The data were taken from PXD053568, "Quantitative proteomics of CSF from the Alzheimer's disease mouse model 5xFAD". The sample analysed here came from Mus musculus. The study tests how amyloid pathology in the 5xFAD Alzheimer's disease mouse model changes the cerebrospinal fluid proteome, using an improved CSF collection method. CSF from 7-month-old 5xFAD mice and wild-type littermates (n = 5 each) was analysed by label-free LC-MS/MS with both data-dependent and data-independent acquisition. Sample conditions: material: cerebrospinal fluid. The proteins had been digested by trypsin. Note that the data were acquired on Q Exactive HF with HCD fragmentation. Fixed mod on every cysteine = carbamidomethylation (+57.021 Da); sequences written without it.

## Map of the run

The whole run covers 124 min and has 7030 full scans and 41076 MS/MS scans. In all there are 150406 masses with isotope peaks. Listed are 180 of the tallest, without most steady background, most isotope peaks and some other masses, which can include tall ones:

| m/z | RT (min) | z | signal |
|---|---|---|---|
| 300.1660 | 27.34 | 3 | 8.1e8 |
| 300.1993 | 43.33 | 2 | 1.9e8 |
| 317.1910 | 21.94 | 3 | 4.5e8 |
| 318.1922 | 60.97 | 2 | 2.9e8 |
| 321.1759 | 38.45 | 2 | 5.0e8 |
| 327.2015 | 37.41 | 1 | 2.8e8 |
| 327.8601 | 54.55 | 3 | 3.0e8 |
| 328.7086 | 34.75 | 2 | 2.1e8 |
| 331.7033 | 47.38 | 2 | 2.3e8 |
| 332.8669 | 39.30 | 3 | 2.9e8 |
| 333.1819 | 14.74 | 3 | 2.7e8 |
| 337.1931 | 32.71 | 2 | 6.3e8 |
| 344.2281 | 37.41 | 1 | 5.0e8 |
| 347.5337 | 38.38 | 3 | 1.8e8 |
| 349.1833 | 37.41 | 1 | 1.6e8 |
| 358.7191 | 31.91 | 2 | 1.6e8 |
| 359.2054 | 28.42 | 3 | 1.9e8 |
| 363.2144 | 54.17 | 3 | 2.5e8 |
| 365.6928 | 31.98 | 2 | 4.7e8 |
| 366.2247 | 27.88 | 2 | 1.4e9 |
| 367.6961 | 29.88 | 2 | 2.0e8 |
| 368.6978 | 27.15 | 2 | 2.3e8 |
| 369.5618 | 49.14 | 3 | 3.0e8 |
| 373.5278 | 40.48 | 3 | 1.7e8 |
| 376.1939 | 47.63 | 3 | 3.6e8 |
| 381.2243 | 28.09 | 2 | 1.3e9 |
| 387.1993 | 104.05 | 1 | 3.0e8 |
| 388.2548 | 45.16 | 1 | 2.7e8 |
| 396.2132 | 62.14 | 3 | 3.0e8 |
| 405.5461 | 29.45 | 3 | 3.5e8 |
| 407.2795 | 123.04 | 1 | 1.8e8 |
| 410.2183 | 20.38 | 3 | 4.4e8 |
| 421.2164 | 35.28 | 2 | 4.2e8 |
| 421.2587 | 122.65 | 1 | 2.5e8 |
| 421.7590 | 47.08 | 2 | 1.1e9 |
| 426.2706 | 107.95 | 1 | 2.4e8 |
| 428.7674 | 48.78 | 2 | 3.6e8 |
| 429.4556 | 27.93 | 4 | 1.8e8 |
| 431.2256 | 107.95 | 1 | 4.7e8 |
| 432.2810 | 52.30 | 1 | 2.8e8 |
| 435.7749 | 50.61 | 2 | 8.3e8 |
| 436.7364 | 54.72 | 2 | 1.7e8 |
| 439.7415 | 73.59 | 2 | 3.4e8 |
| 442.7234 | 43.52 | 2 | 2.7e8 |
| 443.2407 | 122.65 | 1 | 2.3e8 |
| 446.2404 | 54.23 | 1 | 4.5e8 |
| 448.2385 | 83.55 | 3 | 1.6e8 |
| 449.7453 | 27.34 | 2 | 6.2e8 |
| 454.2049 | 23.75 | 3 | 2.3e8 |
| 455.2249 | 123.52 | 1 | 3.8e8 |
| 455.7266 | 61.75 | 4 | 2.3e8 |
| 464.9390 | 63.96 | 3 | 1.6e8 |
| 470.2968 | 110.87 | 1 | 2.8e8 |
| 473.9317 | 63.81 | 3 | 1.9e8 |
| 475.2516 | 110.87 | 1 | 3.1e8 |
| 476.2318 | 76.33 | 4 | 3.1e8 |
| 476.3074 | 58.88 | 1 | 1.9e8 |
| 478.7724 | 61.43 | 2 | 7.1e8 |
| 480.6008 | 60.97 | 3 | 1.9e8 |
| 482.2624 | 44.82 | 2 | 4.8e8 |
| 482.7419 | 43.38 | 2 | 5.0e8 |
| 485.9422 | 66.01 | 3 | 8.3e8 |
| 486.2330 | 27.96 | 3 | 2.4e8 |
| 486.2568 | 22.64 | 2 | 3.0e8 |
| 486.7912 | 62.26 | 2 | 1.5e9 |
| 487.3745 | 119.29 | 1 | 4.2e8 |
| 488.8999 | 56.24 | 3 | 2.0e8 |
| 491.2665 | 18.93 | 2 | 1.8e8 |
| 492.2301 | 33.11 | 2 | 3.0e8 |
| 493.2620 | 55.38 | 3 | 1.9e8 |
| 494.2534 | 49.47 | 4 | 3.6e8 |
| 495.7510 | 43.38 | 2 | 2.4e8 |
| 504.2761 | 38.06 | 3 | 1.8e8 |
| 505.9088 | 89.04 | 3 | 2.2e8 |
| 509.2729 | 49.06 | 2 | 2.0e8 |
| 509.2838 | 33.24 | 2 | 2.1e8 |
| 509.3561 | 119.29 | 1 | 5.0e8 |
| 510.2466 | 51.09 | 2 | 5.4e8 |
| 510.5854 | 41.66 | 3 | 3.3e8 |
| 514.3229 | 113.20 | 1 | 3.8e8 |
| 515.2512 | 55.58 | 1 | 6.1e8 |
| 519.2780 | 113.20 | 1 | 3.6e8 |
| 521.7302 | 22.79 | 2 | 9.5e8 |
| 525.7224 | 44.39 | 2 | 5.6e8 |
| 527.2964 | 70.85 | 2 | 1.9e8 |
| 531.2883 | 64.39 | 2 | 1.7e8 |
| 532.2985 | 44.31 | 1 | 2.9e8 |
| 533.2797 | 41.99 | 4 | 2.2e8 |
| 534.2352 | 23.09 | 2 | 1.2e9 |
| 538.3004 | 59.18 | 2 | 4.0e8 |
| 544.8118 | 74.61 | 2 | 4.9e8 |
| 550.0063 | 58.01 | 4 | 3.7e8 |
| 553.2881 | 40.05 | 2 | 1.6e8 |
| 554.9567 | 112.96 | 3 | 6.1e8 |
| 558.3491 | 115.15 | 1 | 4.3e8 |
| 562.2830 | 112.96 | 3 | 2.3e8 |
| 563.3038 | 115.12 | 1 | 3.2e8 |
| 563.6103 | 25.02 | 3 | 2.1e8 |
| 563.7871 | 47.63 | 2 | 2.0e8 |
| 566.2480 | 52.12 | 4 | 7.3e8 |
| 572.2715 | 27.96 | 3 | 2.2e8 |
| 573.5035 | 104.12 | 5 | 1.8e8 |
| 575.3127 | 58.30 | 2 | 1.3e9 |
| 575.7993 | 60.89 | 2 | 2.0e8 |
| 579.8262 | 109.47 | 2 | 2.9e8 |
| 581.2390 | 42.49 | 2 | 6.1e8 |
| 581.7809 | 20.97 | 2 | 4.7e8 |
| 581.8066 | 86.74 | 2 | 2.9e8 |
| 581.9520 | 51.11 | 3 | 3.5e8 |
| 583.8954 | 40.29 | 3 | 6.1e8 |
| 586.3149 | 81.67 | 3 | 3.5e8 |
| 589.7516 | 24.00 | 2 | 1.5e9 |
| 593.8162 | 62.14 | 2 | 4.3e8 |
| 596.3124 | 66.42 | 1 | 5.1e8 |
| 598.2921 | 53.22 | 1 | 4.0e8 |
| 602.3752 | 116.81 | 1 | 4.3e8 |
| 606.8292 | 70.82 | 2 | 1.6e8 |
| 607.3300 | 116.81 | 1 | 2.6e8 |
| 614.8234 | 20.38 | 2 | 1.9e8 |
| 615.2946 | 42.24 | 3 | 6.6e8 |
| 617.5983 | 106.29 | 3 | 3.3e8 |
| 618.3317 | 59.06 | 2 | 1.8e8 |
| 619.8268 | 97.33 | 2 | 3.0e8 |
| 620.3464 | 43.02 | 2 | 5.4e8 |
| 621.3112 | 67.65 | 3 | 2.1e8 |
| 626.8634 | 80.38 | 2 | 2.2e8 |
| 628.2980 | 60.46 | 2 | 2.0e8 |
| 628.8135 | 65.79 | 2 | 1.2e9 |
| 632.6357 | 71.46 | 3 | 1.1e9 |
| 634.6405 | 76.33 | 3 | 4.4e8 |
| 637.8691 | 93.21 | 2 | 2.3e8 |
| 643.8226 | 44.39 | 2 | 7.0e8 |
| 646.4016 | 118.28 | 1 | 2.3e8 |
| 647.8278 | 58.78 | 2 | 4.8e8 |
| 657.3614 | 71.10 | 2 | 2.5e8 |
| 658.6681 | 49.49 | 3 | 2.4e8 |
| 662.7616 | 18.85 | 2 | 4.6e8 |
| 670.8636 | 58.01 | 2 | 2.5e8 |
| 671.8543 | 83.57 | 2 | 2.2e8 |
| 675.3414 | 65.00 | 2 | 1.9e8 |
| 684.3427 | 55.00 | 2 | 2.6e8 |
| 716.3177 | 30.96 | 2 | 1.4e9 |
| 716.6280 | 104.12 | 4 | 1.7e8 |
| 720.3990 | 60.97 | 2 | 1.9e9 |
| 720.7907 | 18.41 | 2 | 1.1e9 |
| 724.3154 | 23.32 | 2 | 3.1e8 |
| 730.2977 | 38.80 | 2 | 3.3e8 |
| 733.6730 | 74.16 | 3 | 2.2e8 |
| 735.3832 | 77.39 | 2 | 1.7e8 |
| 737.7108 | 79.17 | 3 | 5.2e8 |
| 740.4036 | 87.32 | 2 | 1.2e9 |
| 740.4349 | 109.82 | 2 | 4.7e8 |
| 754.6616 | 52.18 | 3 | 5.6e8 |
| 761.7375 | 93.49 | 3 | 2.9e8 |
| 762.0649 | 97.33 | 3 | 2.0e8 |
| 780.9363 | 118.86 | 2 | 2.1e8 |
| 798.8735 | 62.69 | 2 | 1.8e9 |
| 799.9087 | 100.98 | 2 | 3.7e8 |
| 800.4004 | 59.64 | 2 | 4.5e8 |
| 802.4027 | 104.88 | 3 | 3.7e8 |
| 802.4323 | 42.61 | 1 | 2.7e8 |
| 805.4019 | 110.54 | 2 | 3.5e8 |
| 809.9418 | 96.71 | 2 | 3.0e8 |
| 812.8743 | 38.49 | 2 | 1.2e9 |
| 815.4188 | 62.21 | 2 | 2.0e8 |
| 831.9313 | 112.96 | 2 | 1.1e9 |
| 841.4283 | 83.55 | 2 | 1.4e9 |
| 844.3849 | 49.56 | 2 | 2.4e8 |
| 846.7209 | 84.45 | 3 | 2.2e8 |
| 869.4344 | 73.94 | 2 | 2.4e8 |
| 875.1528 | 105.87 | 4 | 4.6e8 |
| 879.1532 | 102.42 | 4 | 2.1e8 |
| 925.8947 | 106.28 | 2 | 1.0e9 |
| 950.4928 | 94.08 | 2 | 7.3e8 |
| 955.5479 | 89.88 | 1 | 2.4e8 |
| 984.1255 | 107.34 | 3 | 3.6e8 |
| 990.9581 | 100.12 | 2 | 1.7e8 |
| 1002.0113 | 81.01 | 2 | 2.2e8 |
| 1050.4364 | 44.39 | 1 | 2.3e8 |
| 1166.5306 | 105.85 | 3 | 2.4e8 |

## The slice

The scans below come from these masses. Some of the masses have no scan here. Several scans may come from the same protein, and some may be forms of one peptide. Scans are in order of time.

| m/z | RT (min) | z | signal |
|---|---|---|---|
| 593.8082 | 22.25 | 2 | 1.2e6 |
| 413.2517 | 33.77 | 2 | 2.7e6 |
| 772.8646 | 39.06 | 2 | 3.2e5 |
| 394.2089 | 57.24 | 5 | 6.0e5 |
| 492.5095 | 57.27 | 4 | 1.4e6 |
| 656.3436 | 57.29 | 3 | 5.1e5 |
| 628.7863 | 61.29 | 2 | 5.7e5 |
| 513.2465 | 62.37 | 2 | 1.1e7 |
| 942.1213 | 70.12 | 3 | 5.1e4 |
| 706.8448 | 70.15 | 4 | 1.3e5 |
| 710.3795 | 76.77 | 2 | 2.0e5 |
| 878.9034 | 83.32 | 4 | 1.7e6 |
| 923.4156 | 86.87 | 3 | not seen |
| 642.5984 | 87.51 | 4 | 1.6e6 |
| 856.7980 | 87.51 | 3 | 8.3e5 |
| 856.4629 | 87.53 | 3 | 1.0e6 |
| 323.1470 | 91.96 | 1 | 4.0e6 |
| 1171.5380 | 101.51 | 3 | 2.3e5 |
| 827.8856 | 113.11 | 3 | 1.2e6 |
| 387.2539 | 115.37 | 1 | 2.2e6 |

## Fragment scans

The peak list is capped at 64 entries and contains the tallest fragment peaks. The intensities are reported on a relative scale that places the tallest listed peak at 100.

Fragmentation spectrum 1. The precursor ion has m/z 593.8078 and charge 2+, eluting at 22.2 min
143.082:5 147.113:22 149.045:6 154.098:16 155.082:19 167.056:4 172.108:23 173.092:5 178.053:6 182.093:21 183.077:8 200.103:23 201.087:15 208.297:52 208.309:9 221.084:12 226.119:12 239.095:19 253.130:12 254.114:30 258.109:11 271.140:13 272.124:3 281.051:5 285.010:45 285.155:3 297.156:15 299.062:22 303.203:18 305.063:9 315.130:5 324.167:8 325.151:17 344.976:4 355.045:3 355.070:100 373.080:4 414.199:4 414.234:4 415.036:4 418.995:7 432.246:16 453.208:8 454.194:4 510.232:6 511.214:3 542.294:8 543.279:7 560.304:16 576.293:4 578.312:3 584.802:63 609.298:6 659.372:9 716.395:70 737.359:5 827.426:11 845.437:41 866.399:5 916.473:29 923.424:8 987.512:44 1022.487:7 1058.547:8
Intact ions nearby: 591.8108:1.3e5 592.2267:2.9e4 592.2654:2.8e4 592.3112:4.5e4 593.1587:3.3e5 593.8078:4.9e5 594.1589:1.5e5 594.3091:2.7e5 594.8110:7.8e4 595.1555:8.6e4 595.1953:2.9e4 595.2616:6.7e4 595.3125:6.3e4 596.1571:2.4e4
Labelled peaks:
ion	m/z
y1	147.113
y3	303.203
y4	432.246
y5	560.304
y6	659.372
y7	716.395
y8	845.437
y9	916.473
y10	987.512
y11	1058.547
b2	200.103
b3	271.140
y4-H2O	414.234
y5-H2O	542.294
y5-NH3	543.279
y8-H2O	827.426
b2-H2O	182.093
b2-NH3	183.077
b3-H2O	253.130
b3-NH3	254.114
b4-H2O	324.167
b4-NH3	325.151
b5-H2O	453.208
b5-NH3	454.194
b6-H2O	510.232
b6-NH3	511.214
b7-H2O	609.298
b8-H2O	737.359
b9-H2O	866.399
b10-H2O	923.424
b11-H2O	1022.487
a2	172.108
precursor-H2O++	584.802
int(AA)	143.082
int(AE-CO)	173.092
int(AE)	201.087
int(QE)	258.109
int(AAE)	272.124
int(GVQ)	285.155
int(QEG)	315.130
int(EGVQ)	414.199
Suggested sequence: QAAAEGVQEGVK, probability 99%
From: Unique cartilage matrix-associated protein (Ucma, Q14BU0)

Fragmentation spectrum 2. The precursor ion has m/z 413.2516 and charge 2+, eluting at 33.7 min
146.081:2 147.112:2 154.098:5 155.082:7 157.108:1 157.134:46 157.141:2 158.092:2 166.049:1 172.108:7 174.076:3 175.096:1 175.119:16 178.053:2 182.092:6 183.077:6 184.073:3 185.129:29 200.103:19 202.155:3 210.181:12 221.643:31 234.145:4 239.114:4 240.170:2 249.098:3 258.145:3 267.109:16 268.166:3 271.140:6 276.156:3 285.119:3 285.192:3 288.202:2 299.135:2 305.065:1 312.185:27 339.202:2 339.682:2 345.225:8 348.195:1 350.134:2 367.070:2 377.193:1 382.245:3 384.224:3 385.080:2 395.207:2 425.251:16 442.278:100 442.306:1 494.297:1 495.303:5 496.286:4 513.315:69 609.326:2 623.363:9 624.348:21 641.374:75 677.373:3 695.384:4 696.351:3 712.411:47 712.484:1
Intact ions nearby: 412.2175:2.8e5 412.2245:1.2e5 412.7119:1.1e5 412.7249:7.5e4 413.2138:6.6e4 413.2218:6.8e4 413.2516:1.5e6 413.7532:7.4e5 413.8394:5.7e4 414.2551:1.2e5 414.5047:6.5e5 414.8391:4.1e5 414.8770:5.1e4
Labelled peaks:
ion	m/z
y1	175.119
y2	288.202
y3	345.225
y4	442.278
y4++	221.643
y5	513.315
y6	641.374
y7	712.411
b2	185.129
b4	384.224
y1-H2O	157.108
y1-NH3	158.092
y4-NH3	425.251
y5-NH3	496.286
y6-NH3	624.348
y7-NH3	695.384
y7-NH3++	348.195
a2	157.134
a3	285.192
int(PG)	155.082
int(AQ-CO)	172.108
int(AQ)	200.103
int(PGL)	268.166
int(AQA)	271.140
int(APGL)	339.202
Suggested sequence: LAQAPGLR, probability 99%
From: Cadherin EGF LAG seven-pass G-type receptor 2 (Celsr2, Q9R0M0)

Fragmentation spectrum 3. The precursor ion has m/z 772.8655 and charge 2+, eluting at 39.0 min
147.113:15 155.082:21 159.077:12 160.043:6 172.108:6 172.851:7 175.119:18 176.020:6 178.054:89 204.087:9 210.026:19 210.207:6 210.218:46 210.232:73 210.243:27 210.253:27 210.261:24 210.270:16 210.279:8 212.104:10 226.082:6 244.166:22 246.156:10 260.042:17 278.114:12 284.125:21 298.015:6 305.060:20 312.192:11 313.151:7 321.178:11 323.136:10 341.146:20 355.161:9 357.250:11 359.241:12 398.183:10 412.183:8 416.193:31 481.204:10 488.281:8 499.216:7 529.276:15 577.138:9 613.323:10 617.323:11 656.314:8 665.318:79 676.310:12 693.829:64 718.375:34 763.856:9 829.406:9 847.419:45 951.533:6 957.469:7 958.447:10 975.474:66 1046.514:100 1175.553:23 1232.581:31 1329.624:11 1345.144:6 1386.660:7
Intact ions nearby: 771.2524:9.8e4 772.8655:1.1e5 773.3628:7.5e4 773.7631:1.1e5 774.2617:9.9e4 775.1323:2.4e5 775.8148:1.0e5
Labelled peaks:
ion	m/z
y1	175.119
y2	246.156
y3	359.241
y4	488.281
y5	617.323
y6	718.375
y7	847.419
y8	975.474
y9	1046.514
y10	1175.553
y11	1232.581
y12	1329.624
y12++	665.318
y13	1386.660
y13++	693.829
b2	159.077
b4	313.151
b6	499.216
y7-H2O	829.406
y8-H2O	957.469
y8-NH3	958.447
y12-H2O++	656.314
b6-H2O	481.204
precursor-H2O++	763.856
int(GP)	155.082
int(GPG)	212.104
int(PGE)	284.125
int(GPGE)	341.146
int(PGEA)	355.161
Suggested sequence: SAGPGEAQETEELAR, probability 99%
From: Cadherin EGF LAG seven-pass G-type receptor 2 (Celsr2, Q9R0M0)

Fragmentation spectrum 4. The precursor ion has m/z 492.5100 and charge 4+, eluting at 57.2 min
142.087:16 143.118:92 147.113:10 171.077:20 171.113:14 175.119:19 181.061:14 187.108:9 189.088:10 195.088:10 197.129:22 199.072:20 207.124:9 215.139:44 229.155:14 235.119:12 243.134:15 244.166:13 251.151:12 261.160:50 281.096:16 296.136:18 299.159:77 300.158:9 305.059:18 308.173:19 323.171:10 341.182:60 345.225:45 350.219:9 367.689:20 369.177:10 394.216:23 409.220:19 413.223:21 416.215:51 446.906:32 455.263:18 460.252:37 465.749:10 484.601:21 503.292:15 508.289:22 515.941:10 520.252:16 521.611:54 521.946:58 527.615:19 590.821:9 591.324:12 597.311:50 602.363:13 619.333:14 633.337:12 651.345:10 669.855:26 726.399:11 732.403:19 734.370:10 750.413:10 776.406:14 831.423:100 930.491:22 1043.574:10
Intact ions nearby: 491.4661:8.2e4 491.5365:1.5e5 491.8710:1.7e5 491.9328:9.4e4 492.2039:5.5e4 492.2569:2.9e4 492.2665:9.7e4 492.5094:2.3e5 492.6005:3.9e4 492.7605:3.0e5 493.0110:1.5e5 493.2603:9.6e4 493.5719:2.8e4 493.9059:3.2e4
Labelled peaks:
ion	m/z
y1	175.119
y3	345.225
y4	460.252
y5	597.311
y5++	299.159
y6	734.370
y6++	367.689
y7	831.423
y7++	416.215
y8	930.491
y8++	465.749
y9	1043.574
y10++	590.821
y10+++	394.216
y11++	619.333
y11+++	413.223
y12++	669.855
y12+++	446.906
y13++	726.399
y13+++	484.601
y14+++	527.615
b2-H2O	199.072
b4-H2O	369.177
a2	189.088
int(GI-CO)	143.118
int(GI)	171.113
int(GH)	195.088
int(VP)	197.129
int(PH-CO)	207.124
int(LT)	215.139
int(PH)	235.119
int(IE)	243.134
int(HL)	251.151
int(TGH)	296.136
int(GIE)	300.158
int(GHL)	308.173
int(HLV)	350.219
int(LTGH)	409.220
y10++ iso1	591.324
Suggested sequence: ESGIELTGHLVPHHDGLR, probability 99%
From: Cadherin EGF LAG seven-pass G-type receptor 2 (Celsr2, Q9R0M0)

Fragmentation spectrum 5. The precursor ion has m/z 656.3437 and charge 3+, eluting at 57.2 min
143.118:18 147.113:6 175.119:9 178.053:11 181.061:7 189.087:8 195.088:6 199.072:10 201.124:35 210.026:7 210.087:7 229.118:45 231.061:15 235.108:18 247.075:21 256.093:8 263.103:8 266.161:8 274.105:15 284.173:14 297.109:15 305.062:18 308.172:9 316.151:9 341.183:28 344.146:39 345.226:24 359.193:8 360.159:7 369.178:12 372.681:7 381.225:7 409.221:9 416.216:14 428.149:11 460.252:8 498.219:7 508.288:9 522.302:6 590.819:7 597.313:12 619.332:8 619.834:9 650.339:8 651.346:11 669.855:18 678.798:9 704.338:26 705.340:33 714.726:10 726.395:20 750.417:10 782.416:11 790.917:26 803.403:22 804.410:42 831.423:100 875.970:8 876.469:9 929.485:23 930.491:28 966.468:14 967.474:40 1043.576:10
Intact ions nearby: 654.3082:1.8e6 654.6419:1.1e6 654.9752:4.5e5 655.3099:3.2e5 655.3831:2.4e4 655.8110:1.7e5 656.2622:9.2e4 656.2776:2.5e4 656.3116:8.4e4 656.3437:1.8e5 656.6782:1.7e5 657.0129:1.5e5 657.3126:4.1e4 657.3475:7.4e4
Same neutral mass as scan 4, in a different charge state and at about the same time. Shared peaks include that scan's y7, y7++, y8, y9, y10++, y11++, y12++ and y13++.
Labelled peaks:
ion	m/z
y1	175.119
y3	345.226
y4	460.252
y5	597.313
y7	831.423
y7++	416.216
y8	930.491
y9	1043.576
y10++	590.819
y11++	619.332
y12++	669.855
y13++	726.395
y14++	790.917
y16++	875.970
b3	274.105
b2-H2O	199.072
b3-H2O	256.093
b4-H2O	369.178
b5-H2O	498.219
a2	189.087
precursor-H2O+++	650.339
int(GHL)	308.172
int(LTGH)	409.221
y11++ iso1	619.834
y16++ iso1	876.469
Suggested sequence: ESGIELTGHLVPHHDGLR, probability 99%
From: Cadherin EGF LAG seven-pass G-type receptor 2 (Celsr2, Q9R0M0)

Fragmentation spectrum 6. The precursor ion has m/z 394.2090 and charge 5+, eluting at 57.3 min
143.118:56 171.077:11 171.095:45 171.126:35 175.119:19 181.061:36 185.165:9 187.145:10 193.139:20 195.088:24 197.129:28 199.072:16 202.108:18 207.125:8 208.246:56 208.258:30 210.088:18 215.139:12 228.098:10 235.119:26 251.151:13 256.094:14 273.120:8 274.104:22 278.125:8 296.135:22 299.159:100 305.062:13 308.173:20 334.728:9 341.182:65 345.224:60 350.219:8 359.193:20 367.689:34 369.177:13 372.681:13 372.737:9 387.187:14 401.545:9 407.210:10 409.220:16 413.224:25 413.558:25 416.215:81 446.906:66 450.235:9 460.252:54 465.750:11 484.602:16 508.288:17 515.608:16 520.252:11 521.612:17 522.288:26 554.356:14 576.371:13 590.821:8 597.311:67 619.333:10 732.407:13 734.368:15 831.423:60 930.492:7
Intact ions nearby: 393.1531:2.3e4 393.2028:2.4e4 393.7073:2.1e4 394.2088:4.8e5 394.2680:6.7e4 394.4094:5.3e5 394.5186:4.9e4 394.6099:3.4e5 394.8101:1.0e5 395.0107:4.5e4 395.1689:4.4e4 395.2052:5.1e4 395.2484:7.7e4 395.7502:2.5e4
Same neutral mass as scan 5, in a different charge state and at about the same time. Recurring here: scan 5's y3, y4, y5, y7, y7++, y8, y10++ and y11++.
Labelled peaks:
ion	m/z
y1	175.119
y3	345.224
y4	460.252
y5	597.311
y5++	299.159
y6	734.368
y6++	367.689
y7	831.423
y7++	416.215
y8	930.492
y8++	465.750
y9++	522.288
y10++	590.821
y11++	619.333
y11+++	413.224
y12+++	446.906
y13+++	484.602
b3	274.104
b4	387.187
y7-H2O++	407.210
b2-H2O	199.072
b3-H2O	256.094
b4-H2O	369.177
a4	359.193
int(LT-CO)	187.145
int(GH)	195.088
int(VP)	197.129
int(PH-CO)	207.125
int(LT)	215.139
int(PH)	235.119
int(HL)	251.151
int(TGH-H2O)	278.125
int(TGH)	296.135
int(GHL)	308.173
int(HLV)	350.219
int(LTGH)	409.220
y11+++ iso1	413.558
Suggested sequence: ESGIELTGHLVPHHDGLR, probability 99%
From: Cadherin EGF LAG seven-pass G-type receptor 2 (Celsr2, Q9R0M0)

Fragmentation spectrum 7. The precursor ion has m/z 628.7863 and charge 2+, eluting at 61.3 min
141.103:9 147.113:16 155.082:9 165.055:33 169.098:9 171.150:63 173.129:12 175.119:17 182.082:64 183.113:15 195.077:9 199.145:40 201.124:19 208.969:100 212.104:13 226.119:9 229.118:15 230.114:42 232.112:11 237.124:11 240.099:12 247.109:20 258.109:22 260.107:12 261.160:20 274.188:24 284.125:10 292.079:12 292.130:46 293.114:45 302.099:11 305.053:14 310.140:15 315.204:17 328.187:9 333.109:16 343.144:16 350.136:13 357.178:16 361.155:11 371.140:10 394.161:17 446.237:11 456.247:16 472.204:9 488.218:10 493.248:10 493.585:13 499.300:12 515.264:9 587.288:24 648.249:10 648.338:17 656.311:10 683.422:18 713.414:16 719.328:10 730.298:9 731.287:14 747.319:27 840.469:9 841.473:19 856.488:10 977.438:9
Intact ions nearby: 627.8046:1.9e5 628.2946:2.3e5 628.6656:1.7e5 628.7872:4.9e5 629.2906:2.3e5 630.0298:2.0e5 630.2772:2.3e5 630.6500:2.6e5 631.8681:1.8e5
Labelled peaks:
ion	m/z
y1	182.082
y2	310.140
b2	199.145
b3	328.187
b4	456.247
b5	587.288
b6	747.319
y2-H2O	292.130
y2-NH3	293.114
y3-NH3	394.161
b6-NH3	730.298
a2	171.150
a6	719.328
int(CVT-H2O)	343.144
int(VEQ)	357.178
int(CVT)	361.155
int(VEQM)	488.218
Suggested sequence: VVEQMCVTQY, probability 99%
From: Major prion protein (Prnp, P04925)

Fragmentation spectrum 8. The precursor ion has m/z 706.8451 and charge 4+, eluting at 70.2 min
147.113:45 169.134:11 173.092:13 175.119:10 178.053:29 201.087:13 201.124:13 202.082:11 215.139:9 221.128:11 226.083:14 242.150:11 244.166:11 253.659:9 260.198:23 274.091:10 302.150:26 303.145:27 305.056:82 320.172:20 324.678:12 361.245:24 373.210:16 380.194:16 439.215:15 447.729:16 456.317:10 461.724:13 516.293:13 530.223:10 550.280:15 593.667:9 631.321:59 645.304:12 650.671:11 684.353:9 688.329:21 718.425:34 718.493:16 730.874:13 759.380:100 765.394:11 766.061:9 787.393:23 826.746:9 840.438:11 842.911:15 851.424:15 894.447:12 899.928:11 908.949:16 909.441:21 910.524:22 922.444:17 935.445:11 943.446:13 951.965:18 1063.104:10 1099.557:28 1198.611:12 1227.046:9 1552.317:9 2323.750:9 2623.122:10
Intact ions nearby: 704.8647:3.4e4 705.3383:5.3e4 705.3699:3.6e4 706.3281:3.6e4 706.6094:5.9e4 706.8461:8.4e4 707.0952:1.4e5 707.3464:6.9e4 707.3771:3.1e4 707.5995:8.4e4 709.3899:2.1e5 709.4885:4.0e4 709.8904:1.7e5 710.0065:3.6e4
Labelled peaks:
ion	m/z
y1	147.113
y2	260.198
y3	361.245
y9	1099.557
y9++	550.280
y13++	787.393
y14++	851.424
y16++	951.965
b2	320.172
b4	516.293
b5	631.321
b6	759.380
b6++	380.194
b7	922.444
b7++	461.724
y4-H2O	456.317
y14-NH3++	842.911
y15-NH3++	899.928
y16-NH3++	943.446
b2-NH3	303.145
a7	894.447
int(SN)	202.082
int(IT)	215.139
Suggested sequence: YRPVDQYSNQNNFVHDCVNITIK, probability 99%
From: Major prion protein (Prnp, P04925)

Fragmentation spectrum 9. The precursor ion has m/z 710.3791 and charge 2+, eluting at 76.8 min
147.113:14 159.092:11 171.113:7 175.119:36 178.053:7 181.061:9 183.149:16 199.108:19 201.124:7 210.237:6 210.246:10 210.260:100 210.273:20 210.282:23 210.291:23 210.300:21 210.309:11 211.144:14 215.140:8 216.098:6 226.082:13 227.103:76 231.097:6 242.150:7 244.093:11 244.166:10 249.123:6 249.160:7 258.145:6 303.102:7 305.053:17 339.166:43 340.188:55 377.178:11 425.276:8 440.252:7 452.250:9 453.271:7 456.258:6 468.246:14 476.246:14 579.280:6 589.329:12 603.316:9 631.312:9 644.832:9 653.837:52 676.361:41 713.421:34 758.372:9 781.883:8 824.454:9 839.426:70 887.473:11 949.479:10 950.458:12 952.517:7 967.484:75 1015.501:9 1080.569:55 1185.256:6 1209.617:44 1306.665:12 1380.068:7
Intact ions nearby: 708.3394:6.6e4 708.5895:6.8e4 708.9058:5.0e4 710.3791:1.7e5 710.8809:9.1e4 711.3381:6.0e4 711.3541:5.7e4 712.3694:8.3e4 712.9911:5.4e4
Labelled peaks:
ion	m/z
y1	175.119
y3	377.178
y4	476.246
y5	589.329
y6	676.361
y7	839.426
y8	967.484
y9	1080.569
y10	1209.617
y11	1306.665
y11++	653.837
b2	211.144
b3	340.188
b4	453.271
y8-H2O	949.479
y8-NH3	950.458
y11-H2O++	644.832
a2	183.149
a4	425.276
int(PE-CO)	199.108
int(SI)	201.124
int(PE)	227.103
int(IQ)	242.150
int(PEIQ)	468.246
int(PEIQY)	631.312
Suggested sequence: IPEIQYSIVSDR, probability 99%
From: Leptin receptor (Lepr, P48356)

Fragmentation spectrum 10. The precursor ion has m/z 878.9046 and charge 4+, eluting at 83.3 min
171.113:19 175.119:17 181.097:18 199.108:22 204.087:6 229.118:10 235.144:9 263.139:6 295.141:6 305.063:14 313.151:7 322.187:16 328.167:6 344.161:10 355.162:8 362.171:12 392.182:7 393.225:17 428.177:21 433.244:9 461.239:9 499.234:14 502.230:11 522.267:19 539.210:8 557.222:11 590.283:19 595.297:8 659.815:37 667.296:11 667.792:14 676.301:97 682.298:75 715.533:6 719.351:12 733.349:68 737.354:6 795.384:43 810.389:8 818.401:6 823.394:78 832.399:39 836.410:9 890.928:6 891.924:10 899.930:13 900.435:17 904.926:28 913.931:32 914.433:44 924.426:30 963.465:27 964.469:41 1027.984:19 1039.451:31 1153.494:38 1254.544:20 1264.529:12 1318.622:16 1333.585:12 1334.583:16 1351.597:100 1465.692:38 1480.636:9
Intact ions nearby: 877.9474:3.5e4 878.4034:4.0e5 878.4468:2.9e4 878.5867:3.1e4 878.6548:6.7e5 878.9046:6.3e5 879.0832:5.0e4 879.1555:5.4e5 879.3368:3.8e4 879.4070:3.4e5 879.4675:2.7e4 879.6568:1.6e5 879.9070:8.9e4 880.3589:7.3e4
Labelled peaks:
ion	m/z
y1	175.119
y2	322.187
y3	393.225
y4	522.267
y5	682.298
y6	795.384
y7	924.426
y8	1039.451
y9	1153.494
y10	1254.544
y11	1351.597
y11++	676.301
y12	1480.636
y11-H2O	1333.585
y11-H2O++	667.296
y11-NH3++	667.792
b5-CH4SO	499.234
int(PT-CO)	171.113
int(PT-H2O)	181.097
int(PT)	199.108
int(VE)	229.118
int(YV-CO)	235.144
int(YV)	263.139
int(PTN-H2O)	295.141
int(PTN)	313.151
int(PTY-H2O)	344.161
int(QPQ[+0.9840])	355.162
int(PTY)	362.171
int(YVE)	392.182
int(PTND)	428.177
int(PTYV)	461.239
int(PTNDE)	557.222
int(PTYVE)	590.283
y11-H2O iso1	1334.583
Suggested sequence: LCM[+15.9949]AALKHQPQ[+0.9840]EFPTYVEPTNDEICEAFR isolated at M+1, probability 40% or LCM[+15.9949]AALKHQ[+0.9840]PQEFPTYVEPTNDEICEAFR isolated at M+1, probability 35% or LCM[+15.9949]AALKHQPQEFPTYVEPTNDEICEAFR isolated at M+2, probability 15%
A deamidated peptide is hard to tell from a heavier isotope of the unmodified one.
From: Vitamin D-binding protein (GC, Q3MHN5, Bos taurus), a common contaminant

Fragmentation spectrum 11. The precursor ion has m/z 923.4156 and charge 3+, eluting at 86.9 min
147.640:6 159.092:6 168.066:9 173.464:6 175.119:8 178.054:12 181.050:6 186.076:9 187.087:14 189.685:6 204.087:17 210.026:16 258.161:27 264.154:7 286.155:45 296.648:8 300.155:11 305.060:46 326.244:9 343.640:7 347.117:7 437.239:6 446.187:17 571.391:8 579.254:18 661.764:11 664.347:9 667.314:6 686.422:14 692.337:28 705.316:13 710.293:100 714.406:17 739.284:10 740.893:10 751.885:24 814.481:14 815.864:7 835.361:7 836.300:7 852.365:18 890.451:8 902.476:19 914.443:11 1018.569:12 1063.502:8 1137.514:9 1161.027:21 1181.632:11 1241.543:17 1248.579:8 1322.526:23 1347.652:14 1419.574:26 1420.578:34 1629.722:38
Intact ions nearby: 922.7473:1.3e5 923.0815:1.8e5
Labelled peaks:
ion	m/z
y1	175.119
y5	705.316
y11	1322.526
y11++	661.764
y12	1419.574
y12++	710.293
y14	1629.722
y21++	1161.027
b2	286.155
b3	446.187
b10	1137.514
b12	1347.652
a2	258.161
int(WC)	347.117
int(PESGAH)	579.254
imm. W	159.092
y12 iso1	1420.578
Suggested sequence: VWCPESGAHIPLPPSSEGCPWSCR isolated at M+2, probability 90%
From: Cadherin EGF LAG seven-pass G-type receptor 2 (Celsr2, Q9R0M0)

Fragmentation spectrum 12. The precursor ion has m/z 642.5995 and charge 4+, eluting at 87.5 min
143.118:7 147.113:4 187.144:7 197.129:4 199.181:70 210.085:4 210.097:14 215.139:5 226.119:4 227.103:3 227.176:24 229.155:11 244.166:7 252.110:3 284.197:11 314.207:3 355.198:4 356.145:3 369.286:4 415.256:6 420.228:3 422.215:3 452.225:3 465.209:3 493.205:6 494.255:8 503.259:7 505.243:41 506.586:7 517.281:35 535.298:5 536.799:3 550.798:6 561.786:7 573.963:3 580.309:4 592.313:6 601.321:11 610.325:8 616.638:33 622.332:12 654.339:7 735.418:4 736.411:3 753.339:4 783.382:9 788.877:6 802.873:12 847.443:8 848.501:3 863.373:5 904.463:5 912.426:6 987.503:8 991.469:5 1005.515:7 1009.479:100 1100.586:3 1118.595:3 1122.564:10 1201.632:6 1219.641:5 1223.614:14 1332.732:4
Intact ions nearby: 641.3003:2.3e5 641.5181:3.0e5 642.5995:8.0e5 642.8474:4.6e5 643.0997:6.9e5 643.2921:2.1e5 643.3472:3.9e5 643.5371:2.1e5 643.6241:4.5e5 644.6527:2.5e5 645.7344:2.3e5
Labelled peaks:
ion	m/z
y1	147.113
y3	420.228
y4	517.281
y5	654.339
y6	783.382
y7	912.426
y8	1009.479
y8++	505.243
y9	1122.564
y9++	561.786
y10	1223.614
y15+++	573.963
b2	227.176
b3	284.197
b9	848.501
y8-H2O	991.469
a2	199.181
int(TL-CO)	187.144
int(TL-H2O)	197.129
int(TL)	215.139
int(PQ)	226.119
int(PE)	227.103
int(GGH)	252.110
int(PEE)	356.145
int(PEEH)	493.205
Suggested sequence: LLGIGGHLSPQGTLTLPEEHPCLK, probability 99%
From: Cadherin EGF LAG seven-pass G-type receptor 2 (Celsr2, Q9R0M0)

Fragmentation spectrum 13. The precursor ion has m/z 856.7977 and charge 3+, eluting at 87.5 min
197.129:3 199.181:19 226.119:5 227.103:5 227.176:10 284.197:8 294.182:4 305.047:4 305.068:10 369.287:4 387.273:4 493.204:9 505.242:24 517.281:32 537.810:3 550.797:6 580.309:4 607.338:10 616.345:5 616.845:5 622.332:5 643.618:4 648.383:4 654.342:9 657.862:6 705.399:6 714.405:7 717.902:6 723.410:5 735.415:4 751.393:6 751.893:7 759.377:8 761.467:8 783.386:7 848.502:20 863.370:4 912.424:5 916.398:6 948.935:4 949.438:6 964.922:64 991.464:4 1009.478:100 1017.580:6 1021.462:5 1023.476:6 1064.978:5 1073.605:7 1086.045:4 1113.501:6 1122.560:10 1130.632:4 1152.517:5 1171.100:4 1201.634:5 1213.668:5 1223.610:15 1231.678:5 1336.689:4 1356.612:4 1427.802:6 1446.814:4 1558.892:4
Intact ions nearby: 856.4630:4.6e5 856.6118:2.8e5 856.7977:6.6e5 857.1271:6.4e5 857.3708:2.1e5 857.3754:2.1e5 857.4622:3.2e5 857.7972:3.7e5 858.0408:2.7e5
Labelled peaks:
ion	m/z
y4	517.281
y5	654.342
y6	783.386
y7	912.424
y8	1009.478
y8++	505.242
y9	1122.560
y10	1223.610
y11	1336.689
y20++	1086.045
y22++	1171.100
b2	227.176
b3	284.197
b7	648.383
b8	761.467
b9	848.502
b11	1073.605
b12	1130.632
b13	1231.678
b13++	616.345
b15++	723.410
b16	1558.892
y8-H2O	991.464
b13-H2O	1213.668
b13-H2O++	607.338
b15-H2O	1427.802
b15-H2O++	714.405
a2	199.181
int(PQ)	226.119
int(PE)	227.103
int(PEEH)	493.204
b13++ iso1	616.845
Suggested sequence: LLGIGGHLSPQGTLTLPEEHPCLK isolated at M+1, probability 99%
From: Cadherin EGF LAG seven-pass G-type receptor 2 (Celsr2, Q9R0M0)

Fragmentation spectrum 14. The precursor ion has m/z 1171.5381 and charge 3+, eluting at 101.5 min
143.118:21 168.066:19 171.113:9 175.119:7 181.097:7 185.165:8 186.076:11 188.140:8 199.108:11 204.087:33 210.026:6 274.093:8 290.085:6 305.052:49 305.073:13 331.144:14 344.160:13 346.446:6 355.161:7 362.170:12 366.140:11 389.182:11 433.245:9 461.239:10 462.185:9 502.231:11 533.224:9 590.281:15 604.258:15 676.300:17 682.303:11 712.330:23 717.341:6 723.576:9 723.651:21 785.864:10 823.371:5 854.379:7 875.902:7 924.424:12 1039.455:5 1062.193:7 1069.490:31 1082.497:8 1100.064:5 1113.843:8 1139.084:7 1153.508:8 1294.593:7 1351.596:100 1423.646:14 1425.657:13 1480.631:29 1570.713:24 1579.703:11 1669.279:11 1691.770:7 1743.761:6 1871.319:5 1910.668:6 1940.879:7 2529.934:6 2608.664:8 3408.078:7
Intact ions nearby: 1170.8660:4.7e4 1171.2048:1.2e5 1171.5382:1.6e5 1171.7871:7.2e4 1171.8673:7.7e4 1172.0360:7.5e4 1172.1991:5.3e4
Labelled peaks:
ion	m/z
y1	175.119
y5	682.303
y7	924.424
y8	1039.455
y9	1153.508
y11	1351.596
y11++	676.300
y12	1480.631
y13	1579.703
y16	1940.879
b22++	1294.593
int(PTY-H2O)	344.160
int(Q[+0.9840]PQ)	355.161
int(PTY)	362.170
int(PTYV)	461.239
int(PQEF)	502.231
int(PTYVE)	590.281
Suggested sequence: LCM[+15.9949]AALKHQ[+0.9840]PQEFPTYVEPTNDEICEAFR isolated at M+1, probability 45% or LCM[+15.9949]AALKHQPQ[+0.9840]EFPTYVEPTNDEICEAFR isolated at M+1, probability 40%
From: Vitamin D-binding protein (GC, Q3MHN5, Bos taurus), a common contaminant

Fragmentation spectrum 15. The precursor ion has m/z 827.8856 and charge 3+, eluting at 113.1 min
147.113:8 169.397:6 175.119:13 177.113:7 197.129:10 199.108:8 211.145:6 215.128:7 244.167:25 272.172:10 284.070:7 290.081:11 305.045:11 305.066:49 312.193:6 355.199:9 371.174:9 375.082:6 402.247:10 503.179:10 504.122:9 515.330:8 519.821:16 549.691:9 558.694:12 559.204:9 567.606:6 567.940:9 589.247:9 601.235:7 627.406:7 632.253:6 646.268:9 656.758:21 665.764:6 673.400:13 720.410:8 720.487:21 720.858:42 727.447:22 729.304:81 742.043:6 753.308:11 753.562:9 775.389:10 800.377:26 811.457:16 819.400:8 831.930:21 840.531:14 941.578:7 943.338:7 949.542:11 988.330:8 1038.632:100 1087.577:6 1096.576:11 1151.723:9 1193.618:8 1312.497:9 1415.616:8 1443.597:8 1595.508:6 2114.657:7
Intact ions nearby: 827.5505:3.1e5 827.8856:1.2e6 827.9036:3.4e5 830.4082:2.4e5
Labelled peaks: no assignments
Suggested sequence: unassigned

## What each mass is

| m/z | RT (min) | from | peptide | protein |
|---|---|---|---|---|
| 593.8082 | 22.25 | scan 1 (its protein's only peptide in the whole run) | QAAAEGVQEGVK | Ucma (rests on one peptide) |
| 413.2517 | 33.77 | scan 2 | LAQAPGLR | Celsr2 |
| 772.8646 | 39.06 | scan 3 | SAGPGEAQETEELAR | Celsr2 |
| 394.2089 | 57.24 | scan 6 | ESGIELTGHLVPHHDGLR | Celsr2 |
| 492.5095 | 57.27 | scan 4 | ESGIELTGHLVPHHDGLR | Celsr2 |
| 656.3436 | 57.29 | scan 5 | ESGIELTGHLVPHHDGLR | Celsr2 |
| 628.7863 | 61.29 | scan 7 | VVEQMCVTQY | Prnp |
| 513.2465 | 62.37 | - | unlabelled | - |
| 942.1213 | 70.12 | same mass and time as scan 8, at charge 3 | YRPVDQYSNQNNFVHDCVNITIK | Prnp |
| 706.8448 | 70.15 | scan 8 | YRPVDQYSNQNNFVHDCVNITIK | Prnp |
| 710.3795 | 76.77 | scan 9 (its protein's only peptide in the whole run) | IPEIQYSIVSDR | Lepr (rests on one peptide) |
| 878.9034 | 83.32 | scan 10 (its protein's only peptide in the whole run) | LCM[+15.9949]AALKHQPQ[+0.9840]EFPTYVEPTNDEICEAFR isolated at M+1 (uncertain) | GC of Bos taurus, a contaminant (rests on one peptide) |
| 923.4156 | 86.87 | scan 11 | VWCPESGAHIPLPPSSEGCPWSCR isolated at M+2 | Celsr2 |
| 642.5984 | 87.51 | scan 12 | LLGIGGHLSPQGTLTLPEEHPCLK | Celsr2 |
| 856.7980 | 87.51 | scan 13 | LLGIGGHLSPQGTLTLPEEHPCLK isolated at M+1 | Celsr2 |
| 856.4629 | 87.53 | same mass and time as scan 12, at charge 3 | LLGIGGHLSPQGTLTLPEEHPCLK | Celsr2 |
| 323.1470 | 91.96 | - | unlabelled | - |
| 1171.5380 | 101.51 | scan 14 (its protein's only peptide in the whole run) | LCM[+15.9949]AALKHQ[+0.9840]PQEFPTYVEPTNDEICEAFR isolated at M+1 (uncertain) | GC of Bos taurus, a contaminant (rests on one peptide) |
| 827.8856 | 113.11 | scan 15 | unlabelled | - |
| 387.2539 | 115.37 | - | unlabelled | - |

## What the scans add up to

- Scans 2, 3, 4, 5, 6, 11, 12 and 13: 5 peptides of Cadherin EGF LAG seven-pass G-type receptor 2 (Celsr2, Q9R0M0). These scans cover residues 74-139, 150-157 and 2218-2232 of its 2919 residues.
- Scans 7 and 8: 2 peptides of Major prion protein (Prnp, P04925). These scans cover residues 162-184 and 208-217 of its 254 residues.